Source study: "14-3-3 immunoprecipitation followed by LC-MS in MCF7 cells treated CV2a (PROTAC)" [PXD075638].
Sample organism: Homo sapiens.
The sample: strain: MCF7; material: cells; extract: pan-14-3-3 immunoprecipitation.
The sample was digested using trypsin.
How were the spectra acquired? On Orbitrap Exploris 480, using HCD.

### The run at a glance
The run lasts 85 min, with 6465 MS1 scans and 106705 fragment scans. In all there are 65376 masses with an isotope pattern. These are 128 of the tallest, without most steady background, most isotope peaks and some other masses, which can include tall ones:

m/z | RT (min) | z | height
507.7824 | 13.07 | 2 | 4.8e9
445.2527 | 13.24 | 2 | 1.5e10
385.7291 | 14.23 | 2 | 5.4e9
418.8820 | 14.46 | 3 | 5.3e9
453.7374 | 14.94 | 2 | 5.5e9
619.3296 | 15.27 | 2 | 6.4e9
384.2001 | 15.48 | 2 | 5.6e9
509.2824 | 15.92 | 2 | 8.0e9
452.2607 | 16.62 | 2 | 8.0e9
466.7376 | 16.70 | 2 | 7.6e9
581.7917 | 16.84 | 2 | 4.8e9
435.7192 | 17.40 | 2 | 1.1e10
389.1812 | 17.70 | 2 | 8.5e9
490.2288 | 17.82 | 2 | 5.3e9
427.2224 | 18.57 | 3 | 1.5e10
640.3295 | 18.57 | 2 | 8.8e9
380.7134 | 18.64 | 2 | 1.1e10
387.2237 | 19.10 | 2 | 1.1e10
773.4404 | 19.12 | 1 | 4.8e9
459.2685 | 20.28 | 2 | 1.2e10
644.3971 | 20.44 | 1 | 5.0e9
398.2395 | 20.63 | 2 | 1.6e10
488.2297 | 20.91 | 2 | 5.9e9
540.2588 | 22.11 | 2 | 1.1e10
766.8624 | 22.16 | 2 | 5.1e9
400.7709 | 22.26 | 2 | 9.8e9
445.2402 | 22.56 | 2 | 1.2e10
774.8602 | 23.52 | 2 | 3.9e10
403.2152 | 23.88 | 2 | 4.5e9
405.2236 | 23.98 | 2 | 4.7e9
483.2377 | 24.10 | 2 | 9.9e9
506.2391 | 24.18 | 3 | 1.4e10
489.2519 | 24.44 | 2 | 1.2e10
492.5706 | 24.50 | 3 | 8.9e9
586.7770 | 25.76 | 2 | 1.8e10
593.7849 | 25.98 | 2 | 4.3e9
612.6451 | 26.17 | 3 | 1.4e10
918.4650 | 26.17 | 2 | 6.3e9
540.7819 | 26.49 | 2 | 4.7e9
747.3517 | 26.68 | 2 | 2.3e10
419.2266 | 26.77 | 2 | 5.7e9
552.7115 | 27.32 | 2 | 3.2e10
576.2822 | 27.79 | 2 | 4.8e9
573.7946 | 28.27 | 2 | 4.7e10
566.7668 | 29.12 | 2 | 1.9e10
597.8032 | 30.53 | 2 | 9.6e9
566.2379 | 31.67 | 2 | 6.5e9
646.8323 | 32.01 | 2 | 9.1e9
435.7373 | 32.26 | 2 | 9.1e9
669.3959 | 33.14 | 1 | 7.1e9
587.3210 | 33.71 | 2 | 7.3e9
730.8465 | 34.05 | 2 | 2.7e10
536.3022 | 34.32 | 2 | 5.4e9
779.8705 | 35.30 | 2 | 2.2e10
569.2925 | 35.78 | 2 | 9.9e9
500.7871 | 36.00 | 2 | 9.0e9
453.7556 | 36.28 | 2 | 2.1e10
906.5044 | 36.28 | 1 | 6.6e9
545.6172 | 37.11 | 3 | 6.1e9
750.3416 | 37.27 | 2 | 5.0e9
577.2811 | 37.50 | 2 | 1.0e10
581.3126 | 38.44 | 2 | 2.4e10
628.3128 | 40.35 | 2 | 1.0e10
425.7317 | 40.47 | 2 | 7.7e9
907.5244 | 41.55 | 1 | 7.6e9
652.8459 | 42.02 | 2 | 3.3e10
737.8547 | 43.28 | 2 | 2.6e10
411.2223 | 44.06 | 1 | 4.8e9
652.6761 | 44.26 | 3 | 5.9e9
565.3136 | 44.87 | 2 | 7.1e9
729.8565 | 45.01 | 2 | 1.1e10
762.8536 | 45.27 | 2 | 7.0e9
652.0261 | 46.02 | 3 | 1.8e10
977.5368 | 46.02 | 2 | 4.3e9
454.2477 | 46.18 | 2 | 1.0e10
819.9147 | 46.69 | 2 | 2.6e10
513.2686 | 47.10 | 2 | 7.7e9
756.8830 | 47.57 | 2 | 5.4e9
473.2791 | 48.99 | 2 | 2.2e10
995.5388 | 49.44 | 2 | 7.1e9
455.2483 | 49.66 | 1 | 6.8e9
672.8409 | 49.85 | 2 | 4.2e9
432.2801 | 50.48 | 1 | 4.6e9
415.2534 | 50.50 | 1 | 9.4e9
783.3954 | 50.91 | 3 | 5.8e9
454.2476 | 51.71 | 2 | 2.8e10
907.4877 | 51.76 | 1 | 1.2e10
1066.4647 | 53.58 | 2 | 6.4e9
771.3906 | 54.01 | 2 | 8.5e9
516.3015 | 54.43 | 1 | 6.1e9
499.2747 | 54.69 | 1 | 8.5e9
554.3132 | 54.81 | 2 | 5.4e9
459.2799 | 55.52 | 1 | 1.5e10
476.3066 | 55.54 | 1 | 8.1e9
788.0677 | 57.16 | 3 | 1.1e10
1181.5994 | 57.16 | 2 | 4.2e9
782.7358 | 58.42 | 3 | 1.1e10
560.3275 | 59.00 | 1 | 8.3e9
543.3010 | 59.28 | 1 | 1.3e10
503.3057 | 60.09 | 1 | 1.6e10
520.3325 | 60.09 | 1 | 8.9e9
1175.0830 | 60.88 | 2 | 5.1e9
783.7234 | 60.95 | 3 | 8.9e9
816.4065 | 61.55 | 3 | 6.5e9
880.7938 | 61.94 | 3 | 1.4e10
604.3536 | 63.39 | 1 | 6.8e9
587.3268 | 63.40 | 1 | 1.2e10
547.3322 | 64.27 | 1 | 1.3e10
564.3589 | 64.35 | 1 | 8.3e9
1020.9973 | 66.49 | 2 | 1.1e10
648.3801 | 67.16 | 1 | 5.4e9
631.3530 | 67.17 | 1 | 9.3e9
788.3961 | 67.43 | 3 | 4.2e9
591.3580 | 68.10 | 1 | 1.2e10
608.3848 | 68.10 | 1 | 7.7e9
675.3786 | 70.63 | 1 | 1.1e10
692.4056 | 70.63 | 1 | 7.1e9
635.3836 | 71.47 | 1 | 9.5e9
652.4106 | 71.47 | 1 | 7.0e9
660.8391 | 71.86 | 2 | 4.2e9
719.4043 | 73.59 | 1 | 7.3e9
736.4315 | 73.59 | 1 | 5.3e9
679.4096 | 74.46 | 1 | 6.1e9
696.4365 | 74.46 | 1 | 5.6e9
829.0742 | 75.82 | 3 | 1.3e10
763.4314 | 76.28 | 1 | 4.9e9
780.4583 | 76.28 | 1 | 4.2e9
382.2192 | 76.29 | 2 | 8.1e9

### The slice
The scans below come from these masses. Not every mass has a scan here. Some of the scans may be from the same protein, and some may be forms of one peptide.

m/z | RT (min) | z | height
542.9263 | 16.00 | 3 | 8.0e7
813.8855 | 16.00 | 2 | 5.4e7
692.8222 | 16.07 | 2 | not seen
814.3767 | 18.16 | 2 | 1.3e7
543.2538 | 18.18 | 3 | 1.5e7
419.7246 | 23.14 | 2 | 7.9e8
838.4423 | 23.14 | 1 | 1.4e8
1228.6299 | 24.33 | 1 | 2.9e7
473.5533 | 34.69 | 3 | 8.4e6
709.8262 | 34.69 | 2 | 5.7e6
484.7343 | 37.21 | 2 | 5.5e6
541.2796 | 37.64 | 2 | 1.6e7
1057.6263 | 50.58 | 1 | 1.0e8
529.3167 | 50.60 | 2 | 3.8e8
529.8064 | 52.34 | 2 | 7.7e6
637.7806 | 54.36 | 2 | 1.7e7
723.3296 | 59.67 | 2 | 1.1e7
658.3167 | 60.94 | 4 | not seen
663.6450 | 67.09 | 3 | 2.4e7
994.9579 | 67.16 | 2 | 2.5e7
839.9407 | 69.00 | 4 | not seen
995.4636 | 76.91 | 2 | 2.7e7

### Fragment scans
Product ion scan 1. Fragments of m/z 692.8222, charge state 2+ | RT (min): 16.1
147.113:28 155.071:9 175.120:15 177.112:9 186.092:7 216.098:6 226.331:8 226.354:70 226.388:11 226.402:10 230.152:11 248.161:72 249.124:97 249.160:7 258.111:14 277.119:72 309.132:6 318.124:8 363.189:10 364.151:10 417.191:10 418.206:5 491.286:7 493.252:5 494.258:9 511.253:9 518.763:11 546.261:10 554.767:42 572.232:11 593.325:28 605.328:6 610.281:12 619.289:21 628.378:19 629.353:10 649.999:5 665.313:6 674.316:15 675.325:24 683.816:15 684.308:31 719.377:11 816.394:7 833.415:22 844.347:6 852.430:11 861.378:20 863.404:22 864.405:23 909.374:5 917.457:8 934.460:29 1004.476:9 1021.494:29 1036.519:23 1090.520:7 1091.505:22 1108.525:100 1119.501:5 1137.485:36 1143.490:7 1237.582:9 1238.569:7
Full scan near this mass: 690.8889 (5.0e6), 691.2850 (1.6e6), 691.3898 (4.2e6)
Peak identities:
mz,ion
147.113,y1 +K
248.161,y2 +T
363.189,y3 +D
491.286,y4 +K
605.328,y5 +N
719.377,y6 +N
833.415,y7 +N
934.460,y8 +T
1021.494,y9 +S
511.253,y9^2
1108.525,y10 +S
554.767,y10^2
619.289,y11^2 +E
277.119,b2 +FE
364.151,b3 +S
1137.485,b10
230.152,y2-18
816.394,y7-17
1004.476,y9-17
1090.520,y10-18
1091.505,y10-17
610.281,y11-18^2
249.124,a2
683.816,precursor-18^2
684.308,precursor-17^2
216.098,internal-TN
Candidate: FESSTNNNKDTK
Estimated probability: 99%
From: Unconventional myosin-VI (MYO6, Q9UM54)

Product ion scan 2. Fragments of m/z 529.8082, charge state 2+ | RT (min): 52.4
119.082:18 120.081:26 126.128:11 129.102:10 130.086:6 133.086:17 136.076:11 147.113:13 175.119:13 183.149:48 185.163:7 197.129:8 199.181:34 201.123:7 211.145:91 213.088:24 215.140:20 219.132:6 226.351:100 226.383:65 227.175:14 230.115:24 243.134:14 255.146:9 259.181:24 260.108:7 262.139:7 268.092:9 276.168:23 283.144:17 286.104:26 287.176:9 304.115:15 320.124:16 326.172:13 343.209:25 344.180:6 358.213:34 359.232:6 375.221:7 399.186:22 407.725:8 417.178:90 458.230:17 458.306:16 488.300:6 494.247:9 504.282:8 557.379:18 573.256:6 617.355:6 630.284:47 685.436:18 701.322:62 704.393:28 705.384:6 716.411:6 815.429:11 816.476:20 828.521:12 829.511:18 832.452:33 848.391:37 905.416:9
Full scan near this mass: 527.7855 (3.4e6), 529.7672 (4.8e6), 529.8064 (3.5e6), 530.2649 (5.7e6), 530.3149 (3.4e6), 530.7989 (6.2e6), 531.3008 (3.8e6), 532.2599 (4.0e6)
Peak identities:
mz,ion
147.113,y1 +K
262.139,y2 +D
375.221,y3 +L
488.300,y4 +L
716.411,y6 +N(deam)L
829.511,y7 +L
230.115,b2 +TQ
458.230,b4 +LN(deam)
129.102,y1-18
130.086,y1-17
213.088,b2-17
326.172,b3-17
Candidate: TQLN(deam)LLLDK
Estimated probability: 85%
Next best: other (15%)
From: Unconventional myosin-VI (MYO6, Q9UM54)

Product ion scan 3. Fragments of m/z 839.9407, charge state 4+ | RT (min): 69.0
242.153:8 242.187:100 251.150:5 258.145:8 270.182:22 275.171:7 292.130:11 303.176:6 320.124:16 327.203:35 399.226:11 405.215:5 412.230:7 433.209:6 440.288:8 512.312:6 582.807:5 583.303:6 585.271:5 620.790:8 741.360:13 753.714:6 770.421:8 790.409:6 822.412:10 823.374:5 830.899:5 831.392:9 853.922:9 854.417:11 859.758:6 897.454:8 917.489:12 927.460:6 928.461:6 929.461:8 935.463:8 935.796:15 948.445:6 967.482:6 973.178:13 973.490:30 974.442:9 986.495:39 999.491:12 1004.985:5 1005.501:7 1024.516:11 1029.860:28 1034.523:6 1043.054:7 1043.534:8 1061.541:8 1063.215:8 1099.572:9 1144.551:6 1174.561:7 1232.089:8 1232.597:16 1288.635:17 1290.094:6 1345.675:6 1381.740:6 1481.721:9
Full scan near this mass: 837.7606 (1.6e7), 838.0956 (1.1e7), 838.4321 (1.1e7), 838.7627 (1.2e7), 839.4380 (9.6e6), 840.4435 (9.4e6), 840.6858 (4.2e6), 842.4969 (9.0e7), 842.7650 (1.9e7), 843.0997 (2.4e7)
Peak identities:
mz,ion
275.171,y2 +QK
412.230,y3 +H
770.421,y7
917.489,y8 +F
433.209,y11^3 +DQH
1481.721,y13 +PS
741.360,y13^2
853.922,y15^2 +PQ
1174.561,y20^2
1232.089,y21^2 +D
1288.635,y22^2 +L
935.463,y24^3 +DI
1029.860,y27^3 +GIL
270.182,b2 +(cam)-LV
327.203,b3 +G
440.288,b4 +I
1381.740,b12
258.145,y2-17
582.807,y10-18^2
242.187,a2
399.226,internal-GILD
854.417,y15^2 iso1
935.796,y24^3 iso1
1232.597,y21^2 iso1
Candidate: (cam)-LVGILDILDEENRLPQPSDQHFTSAVHQK
Estimated probability: 65%
Next best: other (35%)
From: Unconventional myosin-VI (MYO6, Q9UM54), if the peptide is right

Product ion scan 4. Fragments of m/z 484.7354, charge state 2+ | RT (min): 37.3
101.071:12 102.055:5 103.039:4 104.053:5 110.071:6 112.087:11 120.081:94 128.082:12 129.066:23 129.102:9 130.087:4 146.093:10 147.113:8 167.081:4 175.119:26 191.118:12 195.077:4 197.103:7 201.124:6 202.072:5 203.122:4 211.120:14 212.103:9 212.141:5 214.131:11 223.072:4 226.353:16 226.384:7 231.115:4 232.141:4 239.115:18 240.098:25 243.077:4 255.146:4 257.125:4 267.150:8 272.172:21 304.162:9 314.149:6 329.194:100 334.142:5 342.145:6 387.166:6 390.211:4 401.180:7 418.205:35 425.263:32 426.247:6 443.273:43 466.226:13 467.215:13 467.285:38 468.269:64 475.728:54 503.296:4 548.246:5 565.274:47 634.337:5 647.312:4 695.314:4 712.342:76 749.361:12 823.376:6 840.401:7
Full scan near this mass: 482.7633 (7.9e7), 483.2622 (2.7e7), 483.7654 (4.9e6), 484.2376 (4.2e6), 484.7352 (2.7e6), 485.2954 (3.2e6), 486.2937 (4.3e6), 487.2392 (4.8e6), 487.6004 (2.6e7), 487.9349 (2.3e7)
Peak identities:
mz,ion
175.119,y1 +R
304.162,y2 +E
418.205,y3 +N
565.274,y4 +F
712.342,y5 +F
840.401,y6 +Q
257.125,b2 +QQ
401.180,y3-17
548.246,y4-17
695.314,y5-17
823.376,y6-17
239.115,b2-18
240.098,b2-17
387.166,b3-17
101.071,a1
475.728,precursor-18^2
102.055,imm. E
112.087,imm. R-17
120.081,imm. F
Candidate: QQFFNER
Estimated probability: 99%
From: Unconventional myosin-VI (MYO6, Q9UM54)

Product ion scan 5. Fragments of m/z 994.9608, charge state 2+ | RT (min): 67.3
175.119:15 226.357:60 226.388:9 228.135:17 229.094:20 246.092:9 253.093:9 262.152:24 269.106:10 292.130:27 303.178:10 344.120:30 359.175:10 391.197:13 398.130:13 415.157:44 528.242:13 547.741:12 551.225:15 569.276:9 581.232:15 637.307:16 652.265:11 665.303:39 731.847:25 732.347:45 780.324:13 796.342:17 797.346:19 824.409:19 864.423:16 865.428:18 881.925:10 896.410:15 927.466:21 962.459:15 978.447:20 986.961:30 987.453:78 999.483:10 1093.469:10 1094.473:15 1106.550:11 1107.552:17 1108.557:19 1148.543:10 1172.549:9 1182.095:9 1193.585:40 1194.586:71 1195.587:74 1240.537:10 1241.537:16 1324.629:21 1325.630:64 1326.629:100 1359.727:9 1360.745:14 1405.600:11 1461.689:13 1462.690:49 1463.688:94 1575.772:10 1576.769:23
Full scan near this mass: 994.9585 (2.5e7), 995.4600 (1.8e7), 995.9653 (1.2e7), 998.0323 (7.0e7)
Peak identities:
mz,ion
175.119,y1 +R
262.152,y2 +S
391.197,y3 +E
551.225,y4 +C(cam)
864.423,y7 +SLI
1106.550,y9 +LE
1193.585,y10 +S
1324.629,y11 +M
1461.689,y12 +H
229.094,b2 +NN
344.120,b3 +D
415.157,b4 +A
528.242,b5 +L
665.303,b6 +H
796.342,b7 +M
1325.630,b12
398.130,b4-17
978.447,b9-18
637.307,a6
1326.629,b12 iso1
Candidate: NNDALHMSLESLIC(cam)ESR
Estimated probability: 99%
From: Unconventional myosin-VI (MYO6, Q9UM54)

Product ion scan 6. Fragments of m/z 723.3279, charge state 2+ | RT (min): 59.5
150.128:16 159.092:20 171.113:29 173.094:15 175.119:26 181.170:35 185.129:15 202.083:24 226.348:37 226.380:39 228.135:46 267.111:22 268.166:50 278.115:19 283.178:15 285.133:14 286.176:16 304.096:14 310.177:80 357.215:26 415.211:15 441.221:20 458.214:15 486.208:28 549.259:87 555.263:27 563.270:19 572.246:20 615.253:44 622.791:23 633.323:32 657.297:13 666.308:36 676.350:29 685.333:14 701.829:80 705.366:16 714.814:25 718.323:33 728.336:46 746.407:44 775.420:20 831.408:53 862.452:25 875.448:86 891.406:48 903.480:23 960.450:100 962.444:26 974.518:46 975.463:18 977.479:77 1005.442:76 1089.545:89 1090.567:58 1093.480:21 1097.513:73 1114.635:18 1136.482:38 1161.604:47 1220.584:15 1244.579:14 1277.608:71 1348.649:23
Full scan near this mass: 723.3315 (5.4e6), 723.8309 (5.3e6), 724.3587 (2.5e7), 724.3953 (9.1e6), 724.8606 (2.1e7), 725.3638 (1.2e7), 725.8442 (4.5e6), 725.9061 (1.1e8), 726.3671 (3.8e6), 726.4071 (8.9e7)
Peak identities:
mz,ion
310.177,y2 +YK
441.221,y3 +M
555.263,y4 +N
718.323,y5 +Y
831.408,y6 +L
960.450,y7 +E
1097.513,y8 +H
549.259,y8^2
1244.579,y9 +F
622.791,y9^2
666.308,y10^2 +S
202.083,b2 +(carb)-AS
486.208,b4 +FH
615.253,b5 +E
728.336,b6 +L
891.406,b7 +Y
1005.442,b8 +N
1136.482,b9 +M
657.297,y10-18^2
458.214,a4
714.814,precursor-17^2
Candidate: (carb)-ASFHELYNMYK
Estimated probability: 90%
From: Unconventional myosin-VI (MYO6, Q9UM54)

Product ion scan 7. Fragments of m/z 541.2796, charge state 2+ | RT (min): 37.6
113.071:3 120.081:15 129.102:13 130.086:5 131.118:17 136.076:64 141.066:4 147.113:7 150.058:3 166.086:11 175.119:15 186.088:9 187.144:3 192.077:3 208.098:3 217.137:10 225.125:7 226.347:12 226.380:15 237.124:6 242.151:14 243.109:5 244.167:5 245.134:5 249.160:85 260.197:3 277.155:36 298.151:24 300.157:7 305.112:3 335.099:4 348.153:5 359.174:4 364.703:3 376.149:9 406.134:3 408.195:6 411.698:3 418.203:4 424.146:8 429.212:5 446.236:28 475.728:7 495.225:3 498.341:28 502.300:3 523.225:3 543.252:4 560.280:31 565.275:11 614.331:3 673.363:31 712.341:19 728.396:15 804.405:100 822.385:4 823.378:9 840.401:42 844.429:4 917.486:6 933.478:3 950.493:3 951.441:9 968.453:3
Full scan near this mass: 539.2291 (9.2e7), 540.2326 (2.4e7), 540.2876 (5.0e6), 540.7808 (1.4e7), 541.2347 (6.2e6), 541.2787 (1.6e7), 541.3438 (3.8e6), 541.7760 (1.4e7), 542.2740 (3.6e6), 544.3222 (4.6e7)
Against scan 4, the neutral mass is about 113.09 Da heavier. Recurring here: that scan's y1, y3, y4, y5 and y6.
Peak identities:
mz,ion
175.119,y1 +R
418.203,y3 +NE
565.275,y4 +F
712.341,y5 +F
840.401,y6 +Q
968.453,y7 +Q
242.151,b2 +LQ
822.385,y6-18
823.378,y6-17
411.698,y6-18^2
951.441,y7-17
475.728,y7-18^2
225.125,b2-17
120.081,imm. F
Candidate: LQQFFNER
Estimated probability: 90%
From: Unconventional myosin-VI (MYO6, Q9UM54)
Likely co-fragmented peptide: YIMLNPSSR (2+, m/z 540.78): b2 277.155, b3 408.195, y4 446.236, y5 560.280, y6 673.363, y7 804.405, y8 917.486

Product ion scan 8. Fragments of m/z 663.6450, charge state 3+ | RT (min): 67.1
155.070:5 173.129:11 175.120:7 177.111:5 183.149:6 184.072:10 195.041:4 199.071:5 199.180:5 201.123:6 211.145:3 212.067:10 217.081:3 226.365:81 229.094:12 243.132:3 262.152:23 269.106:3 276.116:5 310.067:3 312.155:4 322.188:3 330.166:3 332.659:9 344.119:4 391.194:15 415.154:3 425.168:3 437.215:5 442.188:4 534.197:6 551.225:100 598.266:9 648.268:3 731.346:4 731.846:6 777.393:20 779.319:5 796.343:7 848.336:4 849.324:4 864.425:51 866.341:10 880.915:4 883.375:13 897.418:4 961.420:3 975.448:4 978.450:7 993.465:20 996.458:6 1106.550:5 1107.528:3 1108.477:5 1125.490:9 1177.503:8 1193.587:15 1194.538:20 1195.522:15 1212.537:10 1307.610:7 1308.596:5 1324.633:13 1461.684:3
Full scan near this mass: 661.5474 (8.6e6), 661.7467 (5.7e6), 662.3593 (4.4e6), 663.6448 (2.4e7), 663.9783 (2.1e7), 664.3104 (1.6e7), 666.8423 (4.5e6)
The same neutral mass as scan 5, in a different charge state and at about the same time. Shared peaks include that scan's y2, y3, y4, y7, y9, y10, y11 and y12.
Peak identities:
mz,ion
175.120,y1 +R
262.152,y2 +S
391.194,y3 +E
551.225,y4 +C(cam)
276.116,y4^2
332.659,y5^2 +I
777.393,y6 +L
864.425,y7 +S
993.465,y8 +E
1106.550,y9 +L
1193.587,y10 +S
1324.633,y11 +M
1461.684,y12 +H
731.346,y12^2
880.915,y15^2 +DAL
229.094,b2 +NN
344.119,b3 +D
415.154,b4 +A
796.343,b7 +LHM
883.375,b8 +S
442.188,b8^2
996.458,b9 +L
1125.490,b10 +E
1212.537,b11 +S
534.197,y4-17
975.448,y8-18
212.067,b2-17
648.268,b6-17
779.319,b7-17
866.341,b8-17
978.450,b9-18
1108.477,b10-17
1307.610,b12-18
1308.596,b12-17
173.129,internal-SL-28
199.071,internal-ES-18
201.123,internal-SL
217.081,internal-ES
243.132,internal-LE
269.106,internal-HM
312.155,internal-SLE-18
322.188,internal-ALH
330.166,internal-SLE
437.215,internal-DALH
731.846,y12^2 iso1
Candidate: NNDALHMSLESLIC(cam)ESR
Estimated probability: 99%
From: Unconventional myosin-VI (MYO6, Q9UM54)

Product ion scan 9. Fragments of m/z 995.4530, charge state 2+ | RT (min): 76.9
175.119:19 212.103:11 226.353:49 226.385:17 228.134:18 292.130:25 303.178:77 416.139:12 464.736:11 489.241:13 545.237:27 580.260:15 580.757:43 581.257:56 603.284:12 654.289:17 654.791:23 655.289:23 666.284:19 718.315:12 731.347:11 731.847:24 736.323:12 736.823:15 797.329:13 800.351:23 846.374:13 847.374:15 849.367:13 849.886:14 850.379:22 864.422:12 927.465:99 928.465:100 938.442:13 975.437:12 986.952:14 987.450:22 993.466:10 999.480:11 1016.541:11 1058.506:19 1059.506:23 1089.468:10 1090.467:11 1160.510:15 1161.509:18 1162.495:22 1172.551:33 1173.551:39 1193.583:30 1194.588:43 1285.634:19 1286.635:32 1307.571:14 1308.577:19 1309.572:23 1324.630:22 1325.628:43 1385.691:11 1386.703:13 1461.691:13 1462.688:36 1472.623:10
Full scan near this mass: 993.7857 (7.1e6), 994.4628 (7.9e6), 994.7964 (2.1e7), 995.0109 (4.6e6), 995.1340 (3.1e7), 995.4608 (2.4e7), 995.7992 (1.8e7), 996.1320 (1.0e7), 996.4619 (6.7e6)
Against scan 8, this peptide measures about 0.98 Da heavier. The peaks in common include that scan's y1, y7, y8, y10, y11, y12 and y12^2. Moved by the same mass: scan 8's b4 to 416.139, b7 to 797.329.
Peak identities:
mz,ion
175.119,y1 +R
864.422,y7
993.466,y8 +E
1193.583,y10 +SL
1324.630,y11 +M
1461.691,y12 +H
731.347,y12^2
938.442,y16^2
416.139,b4
666.284,b6 +LH
797.329,b7 +M
800.351,b14^2
1307.571,y11-17
1308.577,b12-18
1309.572,b12-17
654.791,b12-18^2
655.289,b12-17^2
986.952,precursor-17^2
987.450,precursor-17^2 iso1
1194.588,y10 iso1
Candidate: NN(deam)DALHMSLESLIC(cam)ESR
Estimated probability: 55%
Next best: N(deam)NDALHMSLESLIC(cam)ESR (40%)
Too few site-determining ions to place the modification firmly.
From: Unconventional myosin-VI (MYO6, Q9UM54)

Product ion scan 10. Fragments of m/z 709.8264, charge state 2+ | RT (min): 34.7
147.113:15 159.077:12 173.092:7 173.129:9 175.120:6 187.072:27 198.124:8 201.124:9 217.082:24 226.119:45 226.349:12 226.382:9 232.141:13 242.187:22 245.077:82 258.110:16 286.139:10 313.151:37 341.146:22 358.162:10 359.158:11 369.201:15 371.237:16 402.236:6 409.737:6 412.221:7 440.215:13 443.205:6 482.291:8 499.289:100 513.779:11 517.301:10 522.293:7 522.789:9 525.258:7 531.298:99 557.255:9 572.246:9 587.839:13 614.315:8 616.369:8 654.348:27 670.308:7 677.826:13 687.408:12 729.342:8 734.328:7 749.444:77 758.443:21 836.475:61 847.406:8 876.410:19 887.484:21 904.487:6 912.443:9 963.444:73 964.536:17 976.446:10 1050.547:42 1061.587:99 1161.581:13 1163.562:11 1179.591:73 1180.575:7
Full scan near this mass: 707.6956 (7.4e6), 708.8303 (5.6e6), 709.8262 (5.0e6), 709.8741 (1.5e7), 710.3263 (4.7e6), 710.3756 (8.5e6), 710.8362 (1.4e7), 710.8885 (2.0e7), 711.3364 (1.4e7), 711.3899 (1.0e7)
Peak identities:
mz,ion
147.113,y1 +K
847.406,y6
976.446,y7 +E
557.255,y8^2 +H
159.077,b2 +AS
443.205,b4 +FH
572.246,b5 +E
912.443,y7-64
525.258,y8-64^2
677.826,precursor-64^2
Candidate: ASFHELYNM(ox)YK
Estimated probability: 90%
From: Unconventional myosin-VI (MYO6, Q9UM54)
Likely co-fragmented peptide: DELPQSPGLIHGR (2+, m/z 709.87): y1 175.120, y2 232.141, b2 245.077, b3 358.162, y3 369.201, b6 670.308, y7 749.444, y8 836.475, y9 964.536, b10 1050.547, y10 1061.587

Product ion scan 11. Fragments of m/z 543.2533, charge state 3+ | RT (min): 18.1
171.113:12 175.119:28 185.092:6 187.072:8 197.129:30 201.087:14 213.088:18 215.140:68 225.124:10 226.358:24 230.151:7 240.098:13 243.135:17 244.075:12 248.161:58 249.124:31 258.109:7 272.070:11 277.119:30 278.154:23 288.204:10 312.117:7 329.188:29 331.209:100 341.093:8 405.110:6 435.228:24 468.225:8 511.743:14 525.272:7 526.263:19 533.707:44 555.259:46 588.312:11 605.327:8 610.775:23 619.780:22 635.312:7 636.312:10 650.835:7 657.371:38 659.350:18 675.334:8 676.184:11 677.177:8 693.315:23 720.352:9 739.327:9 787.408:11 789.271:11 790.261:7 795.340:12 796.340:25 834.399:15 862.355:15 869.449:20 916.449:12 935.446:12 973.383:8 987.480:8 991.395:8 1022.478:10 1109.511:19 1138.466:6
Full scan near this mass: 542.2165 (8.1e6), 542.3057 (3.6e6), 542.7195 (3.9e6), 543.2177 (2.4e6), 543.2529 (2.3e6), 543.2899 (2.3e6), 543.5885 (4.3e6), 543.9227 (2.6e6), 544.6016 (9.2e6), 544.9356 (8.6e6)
Peak identities:
mz,ion
248.161,y2 +TK
605.327,y5 +NKD
720.352,y6 +N(deam)
834.399,y7 +N
935.446,y8 +T
468.225,y8^2
1022.478,y9 +S
511.743,y9^2
1109.511,y10 +S
555.259,y10^2
619.780,y11^2 +E
243.135,b2 +EL
693.315,b6
230.151,y2-18
610.775,y11-18^2
225.124,b2-18
215.140,a2
Candidate: ELFESSTNN(deam)NKDTK
Estimated probability: 90%
From: Unconventional myosin-VI (MYO6, Q9UM54)

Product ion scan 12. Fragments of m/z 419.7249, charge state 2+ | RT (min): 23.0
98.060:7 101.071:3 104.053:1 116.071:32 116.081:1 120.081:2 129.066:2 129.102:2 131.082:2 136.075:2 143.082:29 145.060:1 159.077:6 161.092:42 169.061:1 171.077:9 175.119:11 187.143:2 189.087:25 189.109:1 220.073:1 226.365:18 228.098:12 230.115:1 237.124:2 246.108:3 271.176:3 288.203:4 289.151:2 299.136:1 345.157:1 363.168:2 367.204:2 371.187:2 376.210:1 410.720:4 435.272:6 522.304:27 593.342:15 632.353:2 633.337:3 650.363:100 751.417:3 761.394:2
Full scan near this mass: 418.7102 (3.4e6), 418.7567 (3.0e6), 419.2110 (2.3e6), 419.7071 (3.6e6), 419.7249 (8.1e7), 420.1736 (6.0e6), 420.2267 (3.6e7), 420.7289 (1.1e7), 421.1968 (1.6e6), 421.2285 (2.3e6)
Peak identities:
mz,ion
175.119,y1 +R
288.203,y2 +I
435.272,y3 +F
522.304,y4 +S
593.342,y5 +A
650.363,y6 +G
751.417,y7 +T
376.210,y7^2
189.087,b2 +ST
246.108,b3 +G
271.176,y2-17
632.353,y6-18
633.337,y6-17
367.204,y7-18^2
171.077,b2-18
228.098,b3-18
299.136,b4-18
161.092,a2
410.720,precursor-18^2
101.071,internal-GA-28
129.066,internal-GA
131.082,internal-TG-28
159.077,internal-TG
230.115,internal-TGA
363.168,internal-GASF
120.081,imm. F
Candidate: STGASFIR
Estimated probability: 99%
From: Unconventional myosin-VI (MYO6, Q9UM54)

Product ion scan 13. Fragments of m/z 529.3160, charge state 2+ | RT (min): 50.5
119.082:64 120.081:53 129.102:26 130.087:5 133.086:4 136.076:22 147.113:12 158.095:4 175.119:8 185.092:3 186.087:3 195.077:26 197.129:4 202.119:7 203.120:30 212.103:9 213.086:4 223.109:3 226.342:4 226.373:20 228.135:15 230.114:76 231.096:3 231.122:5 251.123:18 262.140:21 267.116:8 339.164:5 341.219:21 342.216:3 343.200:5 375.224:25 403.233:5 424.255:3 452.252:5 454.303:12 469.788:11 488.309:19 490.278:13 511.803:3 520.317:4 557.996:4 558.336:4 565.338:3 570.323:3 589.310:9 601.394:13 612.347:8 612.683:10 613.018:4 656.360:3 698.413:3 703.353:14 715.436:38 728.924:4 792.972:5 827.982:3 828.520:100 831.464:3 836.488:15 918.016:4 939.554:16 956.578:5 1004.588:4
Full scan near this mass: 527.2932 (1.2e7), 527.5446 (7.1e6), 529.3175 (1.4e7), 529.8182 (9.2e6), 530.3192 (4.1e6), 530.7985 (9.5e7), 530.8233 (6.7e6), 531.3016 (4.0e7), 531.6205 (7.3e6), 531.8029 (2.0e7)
Against scan 2, the neutral mass is about 0.98 Da lighter. Recurring here: that scan's b2, y1, y2, y3 and y4. Shifted by that mass: scan 2's y6 to 715.436, y7 to 828.520.
Peak identities:
mz,ion
147.113,y1 +K
262.140,y2 +D
375.224,y3 +L
488.309,y4 +L
601.394,y5 +L
715.436,y6 +N
828.520,y7 +L
956.578,y8 +Q
230.114,b2 +TQ
343.200,b3 +L
570.323,b5 +NL
129.102,y1-18
130.087,y1-17
698.413,y6-17
939.554,y8-17
469.788,y8-18^2
212.103,b2-18
213.086,b2-17
202.119,a2
520.317,precursor-18^2
228.135,internal-LN
341.219,internal-LNL
454.303,internal-LNLL
Candidate: TQLNLLLDK
Estimated probability: 99%
From: Unconventional myosin-VI (MYO6, Q9UM54)

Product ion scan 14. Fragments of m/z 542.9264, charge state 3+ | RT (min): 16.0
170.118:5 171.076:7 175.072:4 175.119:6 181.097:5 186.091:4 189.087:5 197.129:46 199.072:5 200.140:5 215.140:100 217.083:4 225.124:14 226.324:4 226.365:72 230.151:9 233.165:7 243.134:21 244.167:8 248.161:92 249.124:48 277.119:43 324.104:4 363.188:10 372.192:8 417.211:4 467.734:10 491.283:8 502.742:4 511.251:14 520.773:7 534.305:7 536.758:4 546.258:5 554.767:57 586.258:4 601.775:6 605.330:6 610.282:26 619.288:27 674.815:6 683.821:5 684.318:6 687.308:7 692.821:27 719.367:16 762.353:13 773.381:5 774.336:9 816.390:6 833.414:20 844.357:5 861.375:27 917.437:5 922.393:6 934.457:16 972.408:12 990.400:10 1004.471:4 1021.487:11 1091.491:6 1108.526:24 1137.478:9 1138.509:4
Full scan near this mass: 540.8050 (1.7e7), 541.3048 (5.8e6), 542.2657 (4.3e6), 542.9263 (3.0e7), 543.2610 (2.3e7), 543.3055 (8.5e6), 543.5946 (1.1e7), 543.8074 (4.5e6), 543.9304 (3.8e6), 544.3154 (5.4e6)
Compared with scan 11, the neutral mass is about 0.98 Da lighter. Shared peaks include scan 11's b2, y2 and y5. Moved by the same mass, divided by the ion's charge: scan 11's y6 to 719.367, y7 to 833.414, y8 to 934.457, y8^2 to 467.734, y9 to 1021.487.
Peak identities:
mz,ion
248.161,y2 +TK
363.188,y3 +D
491.283,y4 +K
605.330,y5 +N
719.367,y6 +N
833.414,y7 +N
417.211,y7^2
934.457,y8 +T
467.734,y8^2
1021.487,y9 +S
511.251,y9^2
1108.526,y10 +S
554.767,y10^2
619.288,y11^2 +E
692.821,y12^2 +F
243.134,b2 +EL
230.151,y2-18
816.390,y7-17
917.437,y8-17
1004.471,y9-17
502.742,y9-17^2
1091.491,y10-17
546.258,y10-17^2
610.282,y11-18^2
683.821,y12-18^2
225.124,b2-18
372.192,b3-18
215.140,a2
171.076,internal-ST-18
175.072,internal-SS
189.087,internal-ST
199.072,internal-ES-18
217.083,internal-ES
249.124,internal-FE-28
277.119,internal-FE
684.318,y12-18^2 iso1
Candidate: ELFESSTNNNKDTK
Estimated probability: 99%
From: Unconventional myosin-VI (MYO6, Q9UM54)

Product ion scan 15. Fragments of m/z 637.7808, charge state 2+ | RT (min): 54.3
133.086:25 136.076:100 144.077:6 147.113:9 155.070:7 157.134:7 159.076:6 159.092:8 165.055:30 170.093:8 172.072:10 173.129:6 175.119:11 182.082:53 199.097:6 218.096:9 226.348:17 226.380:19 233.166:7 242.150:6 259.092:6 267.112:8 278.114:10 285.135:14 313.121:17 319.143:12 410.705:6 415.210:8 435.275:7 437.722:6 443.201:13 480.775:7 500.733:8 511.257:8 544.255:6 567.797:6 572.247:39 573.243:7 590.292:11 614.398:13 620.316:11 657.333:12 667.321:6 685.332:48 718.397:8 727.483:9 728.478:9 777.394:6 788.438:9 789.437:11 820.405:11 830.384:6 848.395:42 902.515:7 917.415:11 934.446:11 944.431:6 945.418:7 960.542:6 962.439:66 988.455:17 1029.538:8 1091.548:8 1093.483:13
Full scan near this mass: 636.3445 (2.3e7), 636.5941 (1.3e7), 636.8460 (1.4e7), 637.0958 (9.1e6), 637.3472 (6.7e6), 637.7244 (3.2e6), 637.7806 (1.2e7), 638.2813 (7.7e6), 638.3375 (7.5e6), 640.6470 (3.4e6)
Relative to scan 10, this peptide measures about 144.09 Da lighter. The peaks in common include that scan's b2, b4 and b5.
Peak identities:
mz,ion
182.082,y1 +Y
313.121,y2 +M
159.076,b2 +AS
443.201,b4 +FH
572.247,b5 +E
685.332,b6 +L
848.395,b7 +Y
962.439,b8 +N
1093.483,b9 +M
667.321,b6-18
830.384,b7-18
944.431,b8-18
945.418,b8-17
415.210,a4
544.255,a5
657.333,a6
820.405,a7
934.446,a8
278.114,internal-YN
285.135,internal-FH
136.076,imm. Y
Candidate: ASFHELYNMY
Estimated probability: 99%
From: Unconventional myosin-VI (MYO6, Q9UM54)

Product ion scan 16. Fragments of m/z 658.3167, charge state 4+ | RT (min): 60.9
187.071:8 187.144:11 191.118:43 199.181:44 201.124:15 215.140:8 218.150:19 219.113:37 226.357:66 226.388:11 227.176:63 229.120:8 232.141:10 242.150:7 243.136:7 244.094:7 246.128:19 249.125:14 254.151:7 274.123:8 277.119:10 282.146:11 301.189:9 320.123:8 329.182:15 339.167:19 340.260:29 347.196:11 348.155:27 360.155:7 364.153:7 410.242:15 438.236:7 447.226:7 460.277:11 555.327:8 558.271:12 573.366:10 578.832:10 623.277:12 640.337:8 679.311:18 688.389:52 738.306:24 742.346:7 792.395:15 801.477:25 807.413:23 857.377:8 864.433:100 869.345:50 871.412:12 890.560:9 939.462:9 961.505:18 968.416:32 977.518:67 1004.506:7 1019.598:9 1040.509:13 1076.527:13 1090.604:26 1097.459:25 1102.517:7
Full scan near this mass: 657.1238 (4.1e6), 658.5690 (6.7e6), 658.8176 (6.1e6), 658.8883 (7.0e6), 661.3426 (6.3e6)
Peak identities:
mz,ion
218.150,y2 +AK
347.196,y3 +E
460.277,y4 +I
573.366,y5 +L
688.389,y6 +D
801.477,y7 +I
961.505,y8 +C(cam)
1076.527,y9 +D
187.071,b2 +EG
201.124,y2-17
329.182,y3-18
282.146,b3-18
339.167,b4-18
438.236,b5-18
Candidate: EGLGVNEVHYVDNQDC(cam)IDLIEAK
Estimated probability: 90%
From: Unconventional myosin-VI (MYO6, Q9UM54)
Likely co-fragmented peptide: AFEVMDEFDGR (2+, m/z 658.28): b2 219.113, y2 232.141, b3 348.155, b4 447.226, y5 623.277, y6 738.306, y7 869.345, y8 968.416, y9 1097.459

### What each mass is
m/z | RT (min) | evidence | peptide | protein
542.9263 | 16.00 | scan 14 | ELFESSTNNNKDTK | MYO6
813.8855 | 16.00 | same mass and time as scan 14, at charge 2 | ELFESSTNNNKDTK | MYO6
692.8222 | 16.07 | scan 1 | FESSTNNNKDTK | MYO6
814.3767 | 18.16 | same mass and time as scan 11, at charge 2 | ELFESSTNN(deam)NKDTK | MYO6
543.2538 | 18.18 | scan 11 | ELFESSTNN(deam)NKDTK | MYO6
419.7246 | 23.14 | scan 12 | STGASFIR | MYO6
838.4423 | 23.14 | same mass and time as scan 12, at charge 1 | STGASFIR | MYO6
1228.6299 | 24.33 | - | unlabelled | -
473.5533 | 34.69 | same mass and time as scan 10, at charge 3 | ASFHELYNM(ox)YK | MYO6
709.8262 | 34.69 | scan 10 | ASFHELYNM(ox)YK | MYO6
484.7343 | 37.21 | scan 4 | QQFFNER | MYO6
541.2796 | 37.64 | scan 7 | LQQFFNER | MYO6
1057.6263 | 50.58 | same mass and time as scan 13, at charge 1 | TQLNLLLDK | MYO6
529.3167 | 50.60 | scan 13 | TQLNLLLDK | MYO6
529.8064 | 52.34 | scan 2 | TQLN(deam)LLLDK | MYO6
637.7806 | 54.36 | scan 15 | ASFHELYNMY | MYO6
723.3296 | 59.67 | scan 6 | (carb)-ASFHELYNMYK | MYO6
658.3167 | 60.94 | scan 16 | EGLGVNEVHYVDNQDC(cam)IDLIEAK | MYO6
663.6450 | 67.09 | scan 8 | NNDALHMSLESLIC(cam)ESR | MYO6
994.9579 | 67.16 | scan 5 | NNDALHMSLESLIC(cam)ESR | MYO6
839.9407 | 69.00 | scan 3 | (cam)-LVGILDILDEENRLPQPSDQHFTSAVHQK (uncertain) | MYO6, if the peptide is right
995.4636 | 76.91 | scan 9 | NN(deam)DALHMSLESLIC(cam)ESR (site uncertain) | MYO6

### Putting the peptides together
- Scans 1, 2, 4, 5, 6, 7, 8, 9, 10, 11, 12, 13, 14, 15 and 16: 10 peptides of Unconventional myosin-VI (MYO6, Q9UM54). These scans cover residues 480-487, 499-521, 597-613, 619-632, 649-657, 660-667 and 709-719 of its 1294 residues. Scan 3 may belong here too.